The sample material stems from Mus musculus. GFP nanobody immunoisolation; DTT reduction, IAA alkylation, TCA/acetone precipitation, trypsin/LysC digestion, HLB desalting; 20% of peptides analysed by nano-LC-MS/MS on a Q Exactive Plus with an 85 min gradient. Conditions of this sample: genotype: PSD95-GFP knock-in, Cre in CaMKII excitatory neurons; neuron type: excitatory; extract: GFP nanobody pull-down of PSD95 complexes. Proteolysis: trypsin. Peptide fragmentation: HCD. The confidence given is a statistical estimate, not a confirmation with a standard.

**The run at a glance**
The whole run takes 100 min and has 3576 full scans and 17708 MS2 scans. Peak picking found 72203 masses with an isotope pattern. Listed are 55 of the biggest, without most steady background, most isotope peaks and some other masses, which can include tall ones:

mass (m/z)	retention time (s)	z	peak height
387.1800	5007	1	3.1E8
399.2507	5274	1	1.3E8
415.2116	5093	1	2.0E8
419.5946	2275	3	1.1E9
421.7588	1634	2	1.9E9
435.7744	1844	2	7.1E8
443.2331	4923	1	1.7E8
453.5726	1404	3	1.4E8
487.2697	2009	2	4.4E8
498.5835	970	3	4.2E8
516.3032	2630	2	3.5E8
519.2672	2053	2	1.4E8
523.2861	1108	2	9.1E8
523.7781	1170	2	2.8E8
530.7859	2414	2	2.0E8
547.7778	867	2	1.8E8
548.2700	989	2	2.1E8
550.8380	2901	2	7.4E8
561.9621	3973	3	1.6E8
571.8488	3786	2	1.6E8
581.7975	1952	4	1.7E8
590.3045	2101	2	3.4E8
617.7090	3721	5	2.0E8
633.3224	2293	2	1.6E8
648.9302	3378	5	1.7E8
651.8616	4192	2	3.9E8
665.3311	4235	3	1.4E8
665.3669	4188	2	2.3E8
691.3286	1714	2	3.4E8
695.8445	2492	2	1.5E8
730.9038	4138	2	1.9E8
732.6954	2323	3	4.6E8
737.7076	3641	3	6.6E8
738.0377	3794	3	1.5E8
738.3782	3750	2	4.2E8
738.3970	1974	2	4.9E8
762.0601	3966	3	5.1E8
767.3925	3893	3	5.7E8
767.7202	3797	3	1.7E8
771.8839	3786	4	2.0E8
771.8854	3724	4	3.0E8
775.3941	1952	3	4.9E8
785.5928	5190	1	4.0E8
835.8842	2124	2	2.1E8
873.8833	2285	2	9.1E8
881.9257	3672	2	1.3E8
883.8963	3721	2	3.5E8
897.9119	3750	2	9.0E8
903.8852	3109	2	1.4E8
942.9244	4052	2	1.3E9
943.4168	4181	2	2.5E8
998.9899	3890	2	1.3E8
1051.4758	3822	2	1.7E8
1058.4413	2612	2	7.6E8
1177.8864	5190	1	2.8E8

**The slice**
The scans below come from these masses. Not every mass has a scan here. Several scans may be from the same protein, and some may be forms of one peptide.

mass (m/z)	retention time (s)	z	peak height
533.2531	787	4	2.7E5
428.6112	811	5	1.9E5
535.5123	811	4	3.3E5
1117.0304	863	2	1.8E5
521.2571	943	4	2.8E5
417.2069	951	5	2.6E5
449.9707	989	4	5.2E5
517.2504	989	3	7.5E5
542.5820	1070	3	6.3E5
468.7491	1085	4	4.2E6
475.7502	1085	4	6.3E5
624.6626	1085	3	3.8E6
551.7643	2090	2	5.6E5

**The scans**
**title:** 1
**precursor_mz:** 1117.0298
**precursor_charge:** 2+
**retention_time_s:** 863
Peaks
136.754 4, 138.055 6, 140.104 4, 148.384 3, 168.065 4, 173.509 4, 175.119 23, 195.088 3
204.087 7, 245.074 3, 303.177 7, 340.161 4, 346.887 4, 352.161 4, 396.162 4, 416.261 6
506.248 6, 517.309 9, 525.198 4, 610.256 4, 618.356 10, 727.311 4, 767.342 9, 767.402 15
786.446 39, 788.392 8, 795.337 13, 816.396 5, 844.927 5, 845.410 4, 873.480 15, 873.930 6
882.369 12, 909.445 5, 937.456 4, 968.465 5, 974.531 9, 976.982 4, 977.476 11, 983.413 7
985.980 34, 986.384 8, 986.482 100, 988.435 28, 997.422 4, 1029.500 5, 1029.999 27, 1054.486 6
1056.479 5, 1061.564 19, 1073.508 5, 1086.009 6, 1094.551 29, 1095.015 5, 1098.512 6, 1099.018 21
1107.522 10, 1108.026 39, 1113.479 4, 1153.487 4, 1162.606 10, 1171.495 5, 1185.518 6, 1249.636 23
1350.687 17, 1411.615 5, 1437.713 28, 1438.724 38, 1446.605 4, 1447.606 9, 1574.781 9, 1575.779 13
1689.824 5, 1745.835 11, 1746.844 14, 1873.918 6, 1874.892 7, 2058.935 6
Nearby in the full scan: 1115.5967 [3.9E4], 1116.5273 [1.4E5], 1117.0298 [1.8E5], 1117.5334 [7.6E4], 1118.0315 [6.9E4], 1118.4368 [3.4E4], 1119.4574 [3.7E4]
Proposed peptide: SSSPGAGGGHSTSTSTSPATTLQR with an M+1 precursor (0.99)
Interpreted peaks:
175.119: y1
303.177: y2
416.261: y3
517.309: y4
618.356: y5
786.446: y7
873.480: y8
974.531: y9
1061.564: y10
1162.606: y11
1249.636: y12
1350.687: y13
1437.713: y14
1574.781: y15
816.396: y16++
1745.835: y18
1873.918: y20
937.456: y20++
985.980: y21++
1029.500: y22++
795.337: b10
882.369: b11
983.413: b12
1171.495: b14
1446.605: b17
976.982: y21-H2O++
977.476: y21-NH3++
1153.487: b14-H2O
767.342: a10
1107.522: p-H2O++
1108.026: p-NH3++
195.088: GH internal
340.161: PGAGG internal
986.482: y21++ isotope
1029.999: y22++ isotope
1438.724: y14 isotope
1447.606: b17 isotope
1575.779: y15 isotope
1746.844: y18 isotope

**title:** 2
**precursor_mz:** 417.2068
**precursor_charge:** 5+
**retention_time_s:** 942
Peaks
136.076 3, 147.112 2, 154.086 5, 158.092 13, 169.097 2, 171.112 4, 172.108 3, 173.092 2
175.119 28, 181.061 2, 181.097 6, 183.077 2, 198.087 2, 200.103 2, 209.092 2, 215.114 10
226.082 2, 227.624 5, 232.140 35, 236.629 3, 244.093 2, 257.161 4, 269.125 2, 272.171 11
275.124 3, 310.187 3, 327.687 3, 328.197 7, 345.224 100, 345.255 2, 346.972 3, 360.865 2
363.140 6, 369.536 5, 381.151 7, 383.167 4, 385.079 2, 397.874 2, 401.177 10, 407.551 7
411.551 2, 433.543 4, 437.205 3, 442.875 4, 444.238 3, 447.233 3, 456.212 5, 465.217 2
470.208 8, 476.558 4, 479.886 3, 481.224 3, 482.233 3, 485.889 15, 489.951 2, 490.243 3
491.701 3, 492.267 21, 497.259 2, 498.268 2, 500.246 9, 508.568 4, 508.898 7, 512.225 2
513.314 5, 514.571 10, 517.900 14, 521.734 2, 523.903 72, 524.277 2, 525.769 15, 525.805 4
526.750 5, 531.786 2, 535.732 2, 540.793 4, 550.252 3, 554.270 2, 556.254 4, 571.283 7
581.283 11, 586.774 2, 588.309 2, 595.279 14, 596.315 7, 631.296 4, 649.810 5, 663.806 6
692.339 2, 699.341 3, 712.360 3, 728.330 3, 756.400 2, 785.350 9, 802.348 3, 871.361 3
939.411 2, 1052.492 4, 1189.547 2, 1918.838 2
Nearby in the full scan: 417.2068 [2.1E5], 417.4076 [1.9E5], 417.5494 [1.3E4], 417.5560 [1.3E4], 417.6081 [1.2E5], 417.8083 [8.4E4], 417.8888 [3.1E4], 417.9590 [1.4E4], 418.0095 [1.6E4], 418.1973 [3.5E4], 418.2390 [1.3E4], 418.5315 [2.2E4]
Proposed peptide: ERDVAQCHLHHENPALGR (0.99)
Interpreted peaks:
175.119: y1
232.140: y2
345.224: y3
513.314: y5
257.161: y5++
756.400: y7
447.233: y8++
692.339: y12++
401.177: b3
500.246: b4
571.283: b5
699.341: b6
802.348: b7
939.411: b8
470.208: b8++
1052.492: b9
526.750: b9++
1189.547: b10
595.279: b10++
663.806: b11++
442.875: b11+++
728.330: b12++
485.889: b12+++
785.350: b13++
523.903: b13+++
556.254: b14+++
158.092: y1-NH3
215.114: y2-NH3
328.197: y3-NH3
269.125: b2-NH3
383.167: b3-H2O
482.233: b4-H2O
169.097: PA internal
171.112: VA internal
172.108: AQ-CO internal
200.103: AQ internal
226.082: EN-H2O internal
244.093: EN internal
275.124: HH internal
363.140: HEN-H2O internal
381.151: HEN internal

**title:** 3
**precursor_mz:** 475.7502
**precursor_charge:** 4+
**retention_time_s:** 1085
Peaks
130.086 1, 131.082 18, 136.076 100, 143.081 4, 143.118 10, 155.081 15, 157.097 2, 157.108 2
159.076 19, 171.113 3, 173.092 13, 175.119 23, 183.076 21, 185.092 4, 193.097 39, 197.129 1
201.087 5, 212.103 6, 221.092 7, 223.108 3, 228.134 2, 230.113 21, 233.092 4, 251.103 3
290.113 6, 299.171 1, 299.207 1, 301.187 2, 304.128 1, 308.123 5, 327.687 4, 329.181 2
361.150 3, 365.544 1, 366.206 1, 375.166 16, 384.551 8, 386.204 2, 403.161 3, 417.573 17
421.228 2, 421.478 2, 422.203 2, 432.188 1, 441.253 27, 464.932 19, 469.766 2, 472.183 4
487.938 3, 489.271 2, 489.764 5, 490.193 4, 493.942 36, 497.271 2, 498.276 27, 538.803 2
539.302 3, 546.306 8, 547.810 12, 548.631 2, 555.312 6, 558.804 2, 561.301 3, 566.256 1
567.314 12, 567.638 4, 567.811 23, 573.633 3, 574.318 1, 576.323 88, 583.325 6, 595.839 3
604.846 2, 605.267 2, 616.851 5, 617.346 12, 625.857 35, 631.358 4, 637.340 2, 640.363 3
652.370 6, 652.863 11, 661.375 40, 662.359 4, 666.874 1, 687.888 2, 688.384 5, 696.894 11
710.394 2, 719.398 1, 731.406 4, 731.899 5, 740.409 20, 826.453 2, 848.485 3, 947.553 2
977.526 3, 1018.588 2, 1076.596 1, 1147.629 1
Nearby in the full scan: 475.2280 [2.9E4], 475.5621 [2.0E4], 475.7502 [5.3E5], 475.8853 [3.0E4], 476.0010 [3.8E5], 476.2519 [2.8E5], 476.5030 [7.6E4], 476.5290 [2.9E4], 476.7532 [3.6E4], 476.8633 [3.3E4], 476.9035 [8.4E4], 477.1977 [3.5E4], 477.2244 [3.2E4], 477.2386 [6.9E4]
Proposed peptide: EAGYSAAVGVGQRPPRER (0.99)
Interpreted peaks:
175.119: y1
327.687: y5++
469.766: y7++
498.276: y8++
547.810: y9++
365.544: y9+++
576.323: y10++
384.551: y10+++
625.857: y11++
417.573: y11+++
661.375: y12++
441.253: y12+++
696.894: y13++
464.932: y13+++
740.409: y14++
493.942: y14+++
201.087: b2
157.108: y1-H2O
539.302: y4-H2O
637.340: y5-NH3
489.271: y8-H2O++
489.764: y8-NH3++
538.803: y9-H2O++
567.811: y10-NH3++
616.851: y11-H2O++
617.346: y11-NH3++
652.370: y12-H2O++
652.863: y12-NH3++
687.888: y13-H2O++
688.384: y13-NH3++
731.406: y14-H2O++
731.899: y14-NH3++
183.076: b2-H2O
403.161: b4-H2O
490.193: b5-H2O
173.092: a2
230.113: a3
131.082: SA-CO internal
143.081: AA internal
143.118: AV-CO internal
157.097: VG internal
159.076: SA internal
171.113: AV internal
193.097: GY-CO internal
221.092: GY internal
223.108: YS-CO internal
228.134: AVG internal
233.092: YS-H2O internal
251.103: YS internal
290.113: GYS-H2O internal
299.171: AAVG internal
308.123: GYS internal
329.181: SAAV internal
136.076: imm Y

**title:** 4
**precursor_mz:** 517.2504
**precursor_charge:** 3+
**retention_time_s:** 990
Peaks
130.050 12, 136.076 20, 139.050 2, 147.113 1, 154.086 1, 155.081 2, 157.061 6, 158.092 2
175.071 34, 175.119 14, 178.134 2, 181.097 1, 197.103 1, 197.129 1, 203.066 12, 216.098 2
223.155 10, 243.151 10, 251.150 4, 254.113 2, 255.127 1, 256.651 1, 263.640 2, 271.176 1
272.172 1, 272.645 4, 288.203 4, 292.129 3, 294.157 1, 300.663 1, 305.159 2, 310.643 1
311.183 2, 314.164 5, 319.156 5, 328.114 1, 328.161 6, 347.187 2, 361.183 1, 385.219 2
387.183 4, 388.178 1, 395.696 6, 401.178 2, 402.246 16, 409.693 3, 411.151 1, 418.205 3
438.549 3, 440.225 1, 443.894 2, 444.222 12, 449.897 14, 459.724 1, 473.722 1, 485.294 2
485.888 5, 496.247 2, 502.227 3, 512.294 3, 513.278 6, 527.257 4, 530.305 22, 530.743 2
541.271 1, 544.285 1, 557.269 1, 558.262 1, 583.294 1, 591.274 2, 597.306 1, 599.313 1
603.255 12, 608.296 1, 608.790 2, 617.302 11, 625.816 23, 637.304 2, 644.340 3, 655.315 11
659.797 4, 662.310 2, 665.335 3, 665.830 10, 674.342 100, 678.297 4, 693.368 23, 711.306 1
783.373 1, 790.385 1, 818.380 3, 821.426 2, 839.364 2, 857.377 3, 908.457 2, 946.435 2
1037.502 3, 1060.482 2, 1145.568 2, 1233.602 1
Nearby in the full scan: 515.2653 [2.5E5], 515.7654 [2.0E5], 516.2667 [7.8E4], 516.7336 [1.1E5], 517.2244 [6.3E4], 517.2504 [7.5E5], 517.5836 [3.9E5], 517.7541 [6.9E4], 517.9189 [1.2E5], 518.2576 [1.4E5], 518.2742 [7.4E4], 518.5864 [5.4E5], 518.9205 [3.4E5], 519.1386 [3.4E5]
Proposed peptide: DSPGRESQYQNLR (0.99)
Interpreted peaks:
175.119: y1
288.203: y2
402.246: y3
530.305: y4
693.368: y5
347.187: y5++
821.426: y6
908.457: y7
1037.502: y8
597.306: y9++
625.816: y10++
674.342: y11++
449.897: y11+++
203.066: b2
857.377: b8
158.092: y1-NH3
271.176: y2-NH3
385.219: y3-NH3
512.294: y4-H2O
513.278: y4-NH3
1233.602: y10-NH3
617.302: y10-NH3++
665.335: y11-H2O++
665.830: y11-NH3++
711.306: b7-H2O
839.364: b8-H2O
175.071: a2
155.081: PG internal
216.098: SQ internal
292.129: QY internal
311.183: PGR internal
440.225: PGRE internal
527.257: PGRES internal
655.315: PGRESQ internal
136.076: imm Y

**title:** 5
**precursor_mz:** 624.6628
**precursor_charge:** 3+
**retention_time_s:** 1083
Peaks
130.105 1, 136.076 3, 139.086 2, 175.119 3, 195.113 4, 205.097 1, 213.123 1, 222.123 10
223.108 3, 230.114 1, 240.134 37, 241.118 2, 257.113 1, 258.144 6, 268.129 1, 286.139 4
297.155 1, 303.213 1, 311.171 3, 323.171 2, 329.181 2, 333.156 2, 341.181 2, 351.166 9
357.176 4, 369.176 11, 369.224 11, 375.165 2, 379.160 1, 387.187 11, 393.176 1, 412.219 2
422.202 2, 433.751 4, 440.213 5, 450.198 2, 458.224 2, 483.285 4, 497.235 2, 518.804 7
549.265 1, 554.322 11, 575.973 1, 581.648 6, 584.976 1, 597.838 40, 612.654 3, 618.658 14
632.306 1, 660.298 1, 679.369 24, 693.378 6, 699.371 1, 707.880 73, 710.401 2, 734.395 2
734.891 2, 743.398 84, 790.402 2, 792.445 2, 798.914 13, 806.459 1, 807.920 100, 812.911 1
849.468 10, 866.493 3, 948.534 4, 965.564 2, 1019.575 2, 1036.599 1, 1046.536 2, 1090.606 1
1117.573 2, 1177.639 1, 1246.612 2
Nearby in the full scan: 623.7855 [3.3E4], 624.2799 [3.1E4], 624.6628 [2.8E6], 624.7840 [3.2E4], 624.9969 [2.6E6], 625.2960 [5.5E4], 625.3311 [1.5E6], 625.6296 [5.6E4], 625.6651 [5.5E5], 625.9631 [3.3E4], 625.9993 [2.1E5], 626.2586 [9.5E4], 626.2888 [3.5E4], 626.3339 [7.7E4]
Proposed peptide: EKEAGYSAAVGVGQRPPR (0.99)
Interpreted peaks:
175.119: y1
369.224: y3
710.401: y6
866.493: y8
433.751: y8++
965.564: y9
483.285: y9++
1036.599: y10
518.804: y10++
554.322: y11++
597.838: y12++
679.369: y13++
707.880: y14++
743.398: y15++
807.920: y16++
581.648: y17+++
258.144: b2
387.187: b3
458.224: b4
693.378: y6-NH3
792.445: y7-NH3
849.468: y8-NH3
948.534: y9-NH3
1019.575: y10-NH3
1090.606: y11-NH3
1177.639: y12-NH3
699.371: y14-NH3++
734.395: y15-H2O++
734.891: y15-NH3++
798.914: y16-H2O++
240.134: b2-H2O
241.118: b2-NH3
369.176: b3-H2O
440.213: b4-H2O
497.235: b5-H2O
660.298: b6-H2O
618.658: p-H2O+++
195.113: PP internal
230.114: SAA internal
311.171: KEA-H2O internal
329.181: KEA internal
379.160: AGYS internal
393.176: YSAA internal
136.076: imm Y

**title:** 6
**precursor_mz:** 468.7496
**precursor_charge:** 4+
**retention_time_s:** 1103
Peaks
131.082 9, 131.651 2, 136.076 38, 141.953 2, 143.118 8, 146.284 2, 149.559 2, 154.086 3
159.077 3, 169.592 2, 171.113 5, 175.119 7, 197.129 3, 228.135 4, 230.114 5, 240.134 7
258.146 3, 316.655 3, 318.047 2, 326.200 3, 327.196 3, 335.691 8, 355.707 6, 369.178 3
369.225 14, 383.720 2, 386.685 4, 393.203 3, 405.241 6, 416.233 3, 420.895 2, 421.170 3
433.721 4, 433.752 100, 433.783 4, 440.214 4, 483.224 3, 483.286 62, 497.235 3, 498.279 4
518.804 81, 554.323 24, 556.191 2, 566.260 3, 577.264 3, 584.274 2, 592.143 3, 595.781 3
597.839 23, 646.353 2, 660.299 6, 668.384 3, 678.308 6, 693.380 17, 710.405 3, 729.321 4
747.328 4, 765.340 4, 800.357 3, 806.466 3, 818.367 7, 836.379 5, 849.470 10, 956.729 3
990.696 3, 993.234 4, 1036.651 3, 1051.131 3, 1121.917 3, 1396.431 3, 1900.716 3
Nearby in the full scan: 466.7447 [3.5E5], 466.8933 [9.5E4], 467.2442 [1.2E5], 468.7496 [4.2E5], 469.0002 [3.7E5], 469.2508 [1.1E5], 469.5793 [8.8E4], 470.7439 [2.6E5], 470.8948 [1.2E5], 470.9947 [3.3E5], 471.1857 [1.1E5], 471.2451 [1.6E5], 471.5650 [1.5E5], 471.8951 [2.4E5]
The same neutral mass as scan 5, in a different charge state and at about the same time. Recurring here: scan 5's y1, y3, y6, y8++, y9++, y10++, y11++ and y12++.
Proposed peptide: EKEAGYSAAVGVGQRPPR (0.99)
Interpreted peaks:
175.119: y1
369.225: y3
327.196: y5++
710.405: y6
355.707: y6++
405.241: y7++
433.752: y8++
483.286: y9++
518.804: y10++
554.323: y11++
597.839: y12++
258.146: b2
678.308: b6
765.340: b7
836.379: b8
693.380: y6-NH3
849.470: y8-NH3
240.134: b2-H2O
369.178: b3-H2O
440.214: b4-H2O
497.235: b5-H2O
660.299: b6-H2O
747.328: b7-H2O
818.367: b8-H2O
131.082: SA-CO internal
143.118: AV-CO internal
159.077: SA internal
171.113: AV internal
228.135: AVG internal
230.114: SAA internal
421.170: EAGY internal
136.076: imm Y

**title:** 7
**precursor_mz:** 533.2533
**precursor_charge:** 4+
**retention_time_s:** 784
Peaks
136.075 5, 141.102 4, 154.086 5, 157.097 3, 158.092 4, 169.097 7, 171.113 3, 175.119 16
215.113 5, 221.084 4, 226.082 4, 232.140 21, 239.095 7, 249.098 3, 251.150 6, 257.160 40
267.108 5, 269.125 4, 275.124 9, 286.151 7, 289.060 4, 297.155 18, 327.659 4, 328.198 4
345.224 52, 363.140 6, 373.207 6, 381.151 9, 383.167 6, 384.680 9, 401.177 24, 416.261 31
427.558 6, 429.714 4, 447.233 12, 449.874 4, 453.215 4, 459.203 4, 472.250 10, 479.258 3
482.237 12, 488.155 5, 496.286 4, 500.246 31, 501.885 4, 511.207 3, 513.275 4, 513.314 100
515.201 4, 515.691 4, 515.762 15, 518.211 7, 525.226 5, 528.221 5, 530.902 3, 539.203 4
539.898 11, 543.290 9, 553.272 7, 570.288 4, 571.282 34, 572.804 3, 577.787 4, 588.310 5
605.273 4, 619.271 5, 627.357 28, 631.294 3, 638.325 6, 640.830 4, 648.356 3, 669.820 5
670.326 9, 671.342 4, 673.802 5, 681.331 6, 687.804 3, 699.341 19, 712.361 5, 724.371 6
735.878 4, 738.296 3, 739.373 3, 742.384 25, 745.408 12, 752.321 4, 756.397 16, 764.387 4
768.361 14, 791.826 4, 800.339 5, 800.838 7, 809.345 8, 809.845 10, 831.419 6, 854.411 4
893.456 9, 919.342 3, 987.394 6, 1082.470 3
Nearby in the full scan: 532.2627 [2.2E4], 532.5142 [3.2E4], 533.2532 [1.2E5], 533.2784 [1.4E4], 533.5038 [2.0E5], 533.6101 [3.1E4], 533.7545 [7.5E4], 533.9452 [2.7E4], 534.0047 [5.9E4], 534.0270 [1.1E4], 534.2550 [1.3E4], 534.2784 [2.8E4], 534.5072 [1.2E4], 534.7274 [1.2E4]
Compared with scan 2, this peptide measures about 47.99 Da heavier. Shared peaks include that scan's b6, y1, y2, y3, y5, y5++, y7 and y8++. Moved by the same mass, divided by the ion's charge: that scan's b8 to 987.394, b10++ to 619.271, b11++ to 687.804, b12++ to 752.321, b12+++ to 501.885.
Proposed peptide: ERDVAQC[+47.9847]HLHHENPALGR (0.90)
Interpreted peaks:
175.119: y1
232.140: y2
345.224: y3
416.261: y4
513.314: y5
257.160: y5++
627.357: y6
756.397: y7
893.456: y8
447.233: y8++
515.762: y9++
640.830: y11++
427.558: y11+++
286.151: b2
401.177: b3
500.246: b4
571.282: b5
699.341: b6
987.394: b8
619.271: b10++
687.804: b11++
752.321: b12++
501.885: b12+++
809.345: b13++
539.898: b13+++
158.092: y1-NH3
215.113: y2-NH3
328.198: y3-NH3
496.286: y5-NH3
739.373: y7-NH3
269.125: b2-NH3
383.167: b3-H2O
482.237: b4-H2O
553.272: b5-H2O
681.331: b6-H2O
1082.470: b9-H2O
800.339: b13-H2O++
800.838: b13-NH3++
472.250: a4
543.290: a5
671.342: a6
141.102: PA-CO internal
169.097: PA internal
171.113: VA internal
249.098: HE-H2O internal
251.150: HL internal
267.108: HE internal
275.124: HH internal
289.060: C[+47.9847]H internal
363.140: HEN-H2O internal
381.151: HEN internal
488.155: AQC[+47.9847]H internal
518.211: HHEN internal
539.203: C[+47.9847]HLH internal
809.845: b13++ isotope

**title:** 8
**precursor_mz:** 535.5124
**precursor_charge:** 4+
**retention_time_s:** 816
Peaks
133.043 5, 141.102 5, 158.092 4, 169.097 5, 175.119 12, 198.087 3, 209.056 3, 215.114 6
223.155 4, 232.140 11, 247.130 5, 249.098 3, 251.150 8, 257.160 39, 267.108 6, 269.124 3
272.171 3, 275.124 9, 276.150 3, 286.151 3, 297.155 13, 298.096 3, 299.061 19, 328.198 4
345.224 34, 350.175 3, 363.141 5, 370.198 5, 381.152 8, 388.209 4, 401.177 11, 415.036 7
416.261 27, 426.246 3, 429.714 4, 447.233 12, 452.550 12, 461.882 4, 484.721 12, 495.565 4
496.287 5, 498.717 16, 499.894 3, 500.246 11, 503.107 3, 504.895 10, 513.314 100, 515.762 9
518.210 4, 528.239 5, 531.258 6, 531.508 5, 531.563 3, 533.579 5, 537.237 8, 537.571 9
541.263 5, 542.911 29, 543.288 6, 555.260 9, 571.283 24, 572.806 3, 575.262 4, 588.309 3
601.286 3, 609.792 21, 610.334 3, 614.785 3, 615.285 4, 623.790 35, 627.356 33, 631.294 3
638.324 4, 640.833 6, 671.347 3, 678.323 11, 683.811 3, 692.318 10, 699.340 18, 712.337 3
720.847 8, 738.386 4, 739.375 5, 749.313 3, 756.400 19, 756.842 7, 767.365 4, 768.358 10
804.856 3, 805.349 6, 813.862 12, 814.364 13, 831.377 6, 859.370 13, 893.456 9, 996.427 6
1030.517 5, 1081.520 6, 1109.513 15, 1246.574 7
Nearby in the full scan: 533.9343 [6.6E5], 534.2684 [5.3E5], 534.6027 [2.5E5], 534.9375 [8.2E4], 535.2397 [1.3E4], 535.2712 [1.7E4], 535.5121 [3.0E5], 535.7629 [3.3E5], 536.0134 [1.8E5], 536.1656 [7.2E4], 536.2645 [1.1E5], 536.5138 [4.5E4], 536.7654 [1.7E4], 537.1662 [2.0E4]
Relative to scan 2, the neutral mass is about 57.02 Da heavier. Shared peaks include scan 2's b6, y1, y2, y3, y5, y5++, y7 and y8++. Moved by the same mass, divided by the ion's charge: that scan's b7 to 859.370, b8 to 996.427, b8++ to 498.717, b9 to 1109.513, b9++ to 555.260.
Proposed peptide: ERDVAQC[+57.0215]HLHHENPALGR (0.90) / REDVAQC[+57.0215]HLHHENPALGR (0.10)
Two adjacent residues could be the other way round.
Interpreted peaks for the leading candidate:
175.119: y1
232.140: y2
345.224: y3
416.261: y4
513.314: y5
257.160: y5++
627.356: y6
756.400: y7
893.456: y8
447.233: y8++
1030.517: y9
515.762: y9++
640.833: y11++
720.847: y12++
286.151: b2
401.177: b3
500.246: b4
571.283: b5
699.340: b6
350.175: b6++
859.370: b7
996.427: b8
498.717: b8++
1109.513: b9
555.260: b9++
1246.574: b10
623.790: b10++
692.318: b11++
461.882: b11+++
756.842: b12++
504.895: b12+++
813.862: b13++
542.911: b13+++
575.262: b14+++
158.092: y1-NH3
215.114: y2-NH3
328.198: y3-NH3
496.287: y5-NH3
610.334: y6-NH3
738.386: y7-H2O
739.375: y7-NH3
712.337: y12-NH3++
269.124: b2-NH3
614.785: b10-H2O++
683.811: b11-NH3++
804.856: b13-H2O++
805.349: b13-NH3++
543.288: a5
671.347: a6
831.377: a7
1081.520: a9
531.258: p-NH3++++
141.102: PA-CO internal
169.097: PA internal
223.155: HL-CO internal
247.130: HH-CO internal
249.098: HE-H2O internal
251.150: HL internal
267.108: HE internal
275.124: HH internal
298.096: C[+57.0215]H internal
363.141: HEN-H2O internal
381.152: HEN internal
388.209: HLH internal
518.210: HHEN internal
133.043: imm C(cam)
531.508: p-NH3++++ isotope
615.285: b10-H2O++ isotope
814.364: b13++ isotope

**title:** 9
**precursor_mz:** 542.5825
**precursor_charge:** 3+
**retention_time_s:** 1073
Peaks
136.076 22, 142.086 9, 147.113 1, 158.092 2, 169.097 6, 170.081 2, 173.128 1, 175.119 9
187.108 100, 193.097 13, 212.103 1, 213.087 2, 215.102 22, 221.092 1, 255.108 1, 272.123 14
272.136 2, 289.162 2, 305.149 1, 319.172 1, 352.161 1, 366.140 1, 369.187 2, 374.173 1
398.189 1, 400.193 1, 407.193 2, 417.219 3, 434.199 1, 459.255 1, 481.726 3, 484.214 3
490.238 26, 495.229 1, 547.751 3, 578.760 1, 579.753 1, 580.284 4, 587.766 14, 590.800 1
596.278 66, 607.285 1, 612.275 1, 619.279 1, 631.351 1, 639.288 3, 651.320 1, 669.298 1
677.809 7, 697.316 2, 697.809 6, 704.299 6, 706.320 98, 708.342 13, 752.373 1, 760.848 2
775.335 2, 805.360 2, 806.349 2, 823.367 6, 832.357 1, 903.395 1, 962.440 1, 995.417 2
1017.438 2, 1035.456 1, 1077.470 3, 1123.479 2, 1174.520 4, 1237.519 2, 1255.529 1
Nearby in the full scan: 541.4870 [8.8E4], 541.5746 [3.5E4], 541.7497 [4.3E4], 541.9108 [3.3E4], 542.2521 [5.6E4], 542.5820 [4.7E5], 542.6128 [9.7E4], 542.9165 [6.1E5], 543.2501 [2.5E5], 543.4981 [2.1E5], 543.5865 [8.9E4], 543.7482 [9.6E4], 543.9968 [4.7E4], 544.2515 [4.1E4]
Proposed peptide: DVGYPN[+0.9840]RDGAYQNR (0.99)
Interpreted peaks:
175.119: y1
289.162: y2
417.219: y3
580.284: y4
651.320: y5
708.342: y6
823.367: y7
490.238: y8++
547.751: y9++
596.278: y10++
677.809: y11++
706.320: y12++
215.102: b2
272.123: b3
158.092: y1-NH3
272.136: y2-NH3
400.193: y3-NH3
805.360: y7-H2O
806.349: y7-NH3
962.440: y8-NH3
481.726: y8-NH3++
1077.470: y9-NH3
1174.520: y10-NH3
587.766: y10-NH3++
697.316: y12-H2O++
697.809: y12-NH3++
187.108: a2
193.097: GY-CO internal
213.087: PN[+0.9840] internal
221.092: GY internal
369.187: PN[+0.9840]R internal
484.214: PN[+0.9840]RD internal
612.275: PN[+0.9840]RDGA internal
136.076: imm Y

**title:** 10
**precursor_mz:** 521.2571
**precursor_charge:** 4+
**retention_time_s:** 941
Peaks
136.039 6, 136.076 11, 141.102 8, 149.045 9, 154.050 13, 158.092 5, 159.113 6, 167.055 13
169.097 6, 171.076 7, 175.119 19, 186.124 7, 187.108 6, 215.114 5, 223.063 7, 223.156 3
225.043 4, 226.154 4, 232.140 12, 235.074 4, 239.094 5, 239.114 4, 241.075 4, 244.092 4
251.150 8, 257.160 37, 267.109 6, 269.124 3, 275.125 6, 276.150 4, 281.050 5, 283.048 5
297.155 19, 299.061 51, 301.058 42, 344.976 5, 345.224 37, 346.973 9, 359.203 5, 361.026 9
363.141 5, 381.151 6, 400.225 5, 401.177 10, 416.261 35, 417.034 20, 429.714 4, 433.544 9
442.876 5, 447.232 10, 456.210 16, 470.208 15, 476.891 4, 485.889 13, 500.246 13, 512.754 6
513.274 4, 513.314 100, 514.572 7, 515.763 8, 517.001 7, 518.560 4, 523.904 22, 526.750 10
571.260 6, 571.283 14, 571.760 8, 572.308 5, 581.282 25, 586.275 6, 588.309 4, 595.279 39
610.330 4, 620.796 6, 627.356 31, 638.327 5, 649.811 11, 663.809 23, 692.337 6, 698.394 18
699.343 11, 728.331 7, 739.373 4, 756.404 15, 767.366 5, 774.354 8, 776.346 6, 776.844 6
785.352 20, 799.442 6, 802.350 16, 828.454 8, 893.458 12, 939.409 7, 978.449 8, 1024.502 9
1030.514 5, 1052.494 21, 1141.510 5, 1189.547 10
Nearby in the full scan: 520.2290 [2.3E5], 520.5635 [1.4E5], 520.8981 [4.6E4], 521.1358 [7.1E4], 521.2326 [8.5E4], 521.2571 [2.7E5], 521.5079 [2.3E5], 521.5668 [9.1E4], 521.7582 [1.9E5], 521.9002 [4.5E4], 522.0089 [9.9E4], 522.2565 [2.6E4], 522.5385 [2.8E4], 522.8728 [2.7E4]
Same neutral mass as scan 2, at another charge and at about the same time. Shared peaks include scan 2's y1, y2, y3, y5, y5++, y7, y8++ and y12++.
Proposed peptide: ERDVAQCHLHHENPALGR (0.98)
Interpreted peaks:
175.119: y1
232.140: y2
345.224: y3
416.261: y4
513.314: y5
257.160: y5++
627.356: y6
756.404: y7
893.458: y8
447.232: y8++
1030.514: y9
515.763: y9++
572.308: y10++
692.337: y12++
401.177: b3
500.246: b4
571.283: b5
699.343: b6
802.350: b7
939.409: b8
470.208: b8++
1052.494: b9
526.750: b9++
1189.547: b10
595.279: b10++
663.809: b11++
442.876: b11+++
728.331: b12++
485.889: b12+++
785.352: b13++
523.904: b13+++
158.092: y1-NH3
215.114: y2-NH3
610.330: y6-NH3
739.373: y7-NH3
269.124: b2-NH3
586.275: b10-H2O++
776.346: b13-H2O++
776.844: b13-NH3++
774.354: a7
1024.502: a9
517.001: p-NH3++++
141.102: PA-CO internal
169.097: PA internal
223.156: HL-CO internal
239.114: HE-CO internal
241.075: CH internal
244.092: EN internal
251.150: HL internal
267.109: HE internal
275.125: HH internal
363.141: HEN-H2O internal
381.151: HEN internal

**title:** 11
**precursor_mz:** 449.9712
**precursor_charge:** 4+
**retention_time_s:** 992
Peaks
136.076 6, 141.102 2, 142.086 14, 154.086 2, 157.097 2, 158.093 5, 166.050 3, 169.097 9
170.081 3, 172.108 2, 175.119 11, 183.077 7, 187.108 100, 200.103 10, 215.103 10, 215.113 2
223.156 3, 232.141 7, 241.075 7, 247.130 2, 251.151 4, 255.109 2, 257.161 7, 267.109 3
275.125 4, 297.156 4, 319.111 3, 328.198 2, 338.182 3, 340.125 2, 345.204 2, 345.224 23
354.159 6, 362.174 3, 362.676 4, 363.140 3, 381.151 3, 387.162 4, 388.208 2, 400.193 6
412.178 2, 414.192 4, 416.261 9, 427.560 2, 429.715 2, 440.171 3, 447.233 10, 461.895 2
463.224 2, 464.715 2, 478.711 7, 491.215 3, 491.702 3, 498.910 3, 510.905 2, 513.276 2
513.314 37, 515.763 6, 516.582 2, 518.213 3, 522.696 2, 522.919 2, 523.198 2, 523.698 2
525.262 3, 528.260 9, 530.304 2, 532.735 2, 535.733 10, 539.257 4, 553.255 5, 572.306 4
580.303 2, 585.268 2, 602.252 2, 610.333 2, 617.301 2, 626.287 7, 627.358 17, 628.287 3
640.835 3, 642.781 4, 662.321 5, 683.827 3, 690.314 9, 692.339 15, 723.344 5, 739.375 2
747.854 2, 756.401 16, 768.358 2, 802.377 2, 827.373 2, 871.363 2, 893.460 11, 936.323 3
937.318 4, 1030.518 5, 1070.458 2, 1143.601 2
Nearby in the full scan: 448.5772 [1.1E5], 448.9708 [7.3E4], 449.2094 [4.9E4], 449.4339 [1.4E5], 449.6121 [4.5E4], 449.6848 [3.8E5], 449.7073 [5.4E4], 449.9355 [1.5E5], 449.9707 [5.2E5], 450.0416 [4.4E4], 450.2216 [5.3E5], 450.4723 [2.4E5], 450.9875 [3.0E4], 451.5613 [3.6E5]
Compared with scan 2, this peptide measures about 285.14 Da lighter. Shared peaks include that scan's y1, y2, y3, y5, y5++, y7, y8++ and y12++. Moved by the same mass, divided by the ion's charge: that scan's b4 to 215.103 (b2 here), b13++ to 642.781 (b11++ here).
Proposed peptide: DVAQCHLHHENPALGR (0.99)
Interpreted peaks:
175.119: y1
232.141: y2
345.224: y3
416.261: y4
513.314: y5
257.161: y5++
627.358: y6
756.401: y7
893.460: y8
447.233: y8++
1030.518: y9
515.763: y9++
1143.601: y10
572.306: y10++
640.835: y11++
427.560: y11+++
692.339: y12++
461.895: y12+++
528.260: y14+++
215.103: b2
642.781: b11++
158.093: y1-NH3
215.113: y2-NH3
328.198: y3-NH3
610.333: y6-NH3
739.375: y7-NH3
683.827: y12-NH3++
747.854: y13-NH3++
187.108: a2
141.102: PA-CO internal
169.097: PA internal
172.108: AQ-CO internal
200.103: AQ internal
223.156: HL-CO internal
241.075: CH internal
247.130: HH-CO internal
251.151: HL internal
267.109: HE internal
275.125: HH internal
354.159: CHL internal
363.140: HEN-H2O internal
381.151: HEN internal
388.208: HLH internal
440.171: AQCH internal
491.215: CHLH internal
518.213: HHEN internal

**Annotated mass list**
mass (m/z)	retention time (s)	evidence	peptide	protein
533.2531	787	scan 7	ERDVAQC[+47.9847]HLHHENPALGR	Iqsec2
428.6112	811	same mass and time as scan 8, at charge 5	ERDVAQC[+57.0215]HLHHENPALGR	Iqsec2
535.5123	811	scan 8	ERDVAQC[+57.0215]HLHHENPALGR	Iqsec2
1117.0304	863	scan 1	SSSPGAGGGHSTSTSTSPATTLQR with an M+1 precursor	Iqsec2
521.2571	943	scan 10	ERDVAQCHLHHENPALGR	Iqsec2
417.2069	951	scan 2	ERDVAQCHLHHENPALGR	Iqsec2
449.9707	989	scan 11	DVAQCHLHHENPALGR	Iqsec2
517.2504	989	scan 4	DSPGRESQYQNLR	Iqsec2
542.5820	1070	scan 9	DVGYPN[+0.9840]RDGAYQNR	Iqsec2
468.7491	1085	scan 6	EKEAGYSAAVGVGQRPPR	Iqsec2
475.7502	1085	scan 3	EAGYSAAVGVGQRPPRER	Iqsec2
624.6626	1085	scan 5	EKEAGYSAAVGVGQRPPR	Iqsec2
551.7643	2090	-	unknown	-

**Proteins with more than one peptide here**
- Scans 1, 2, 3, 4, 5, 6, 7, 8, 9, 10 and 11: 7 peptides of IQ motif and SEC7 domain-containing protein 2 (Iqsec2, Q5DU25). These scans cover residues 81-93, 113-126, 151-168, 183-202 and 212-235 of its 1478 residues.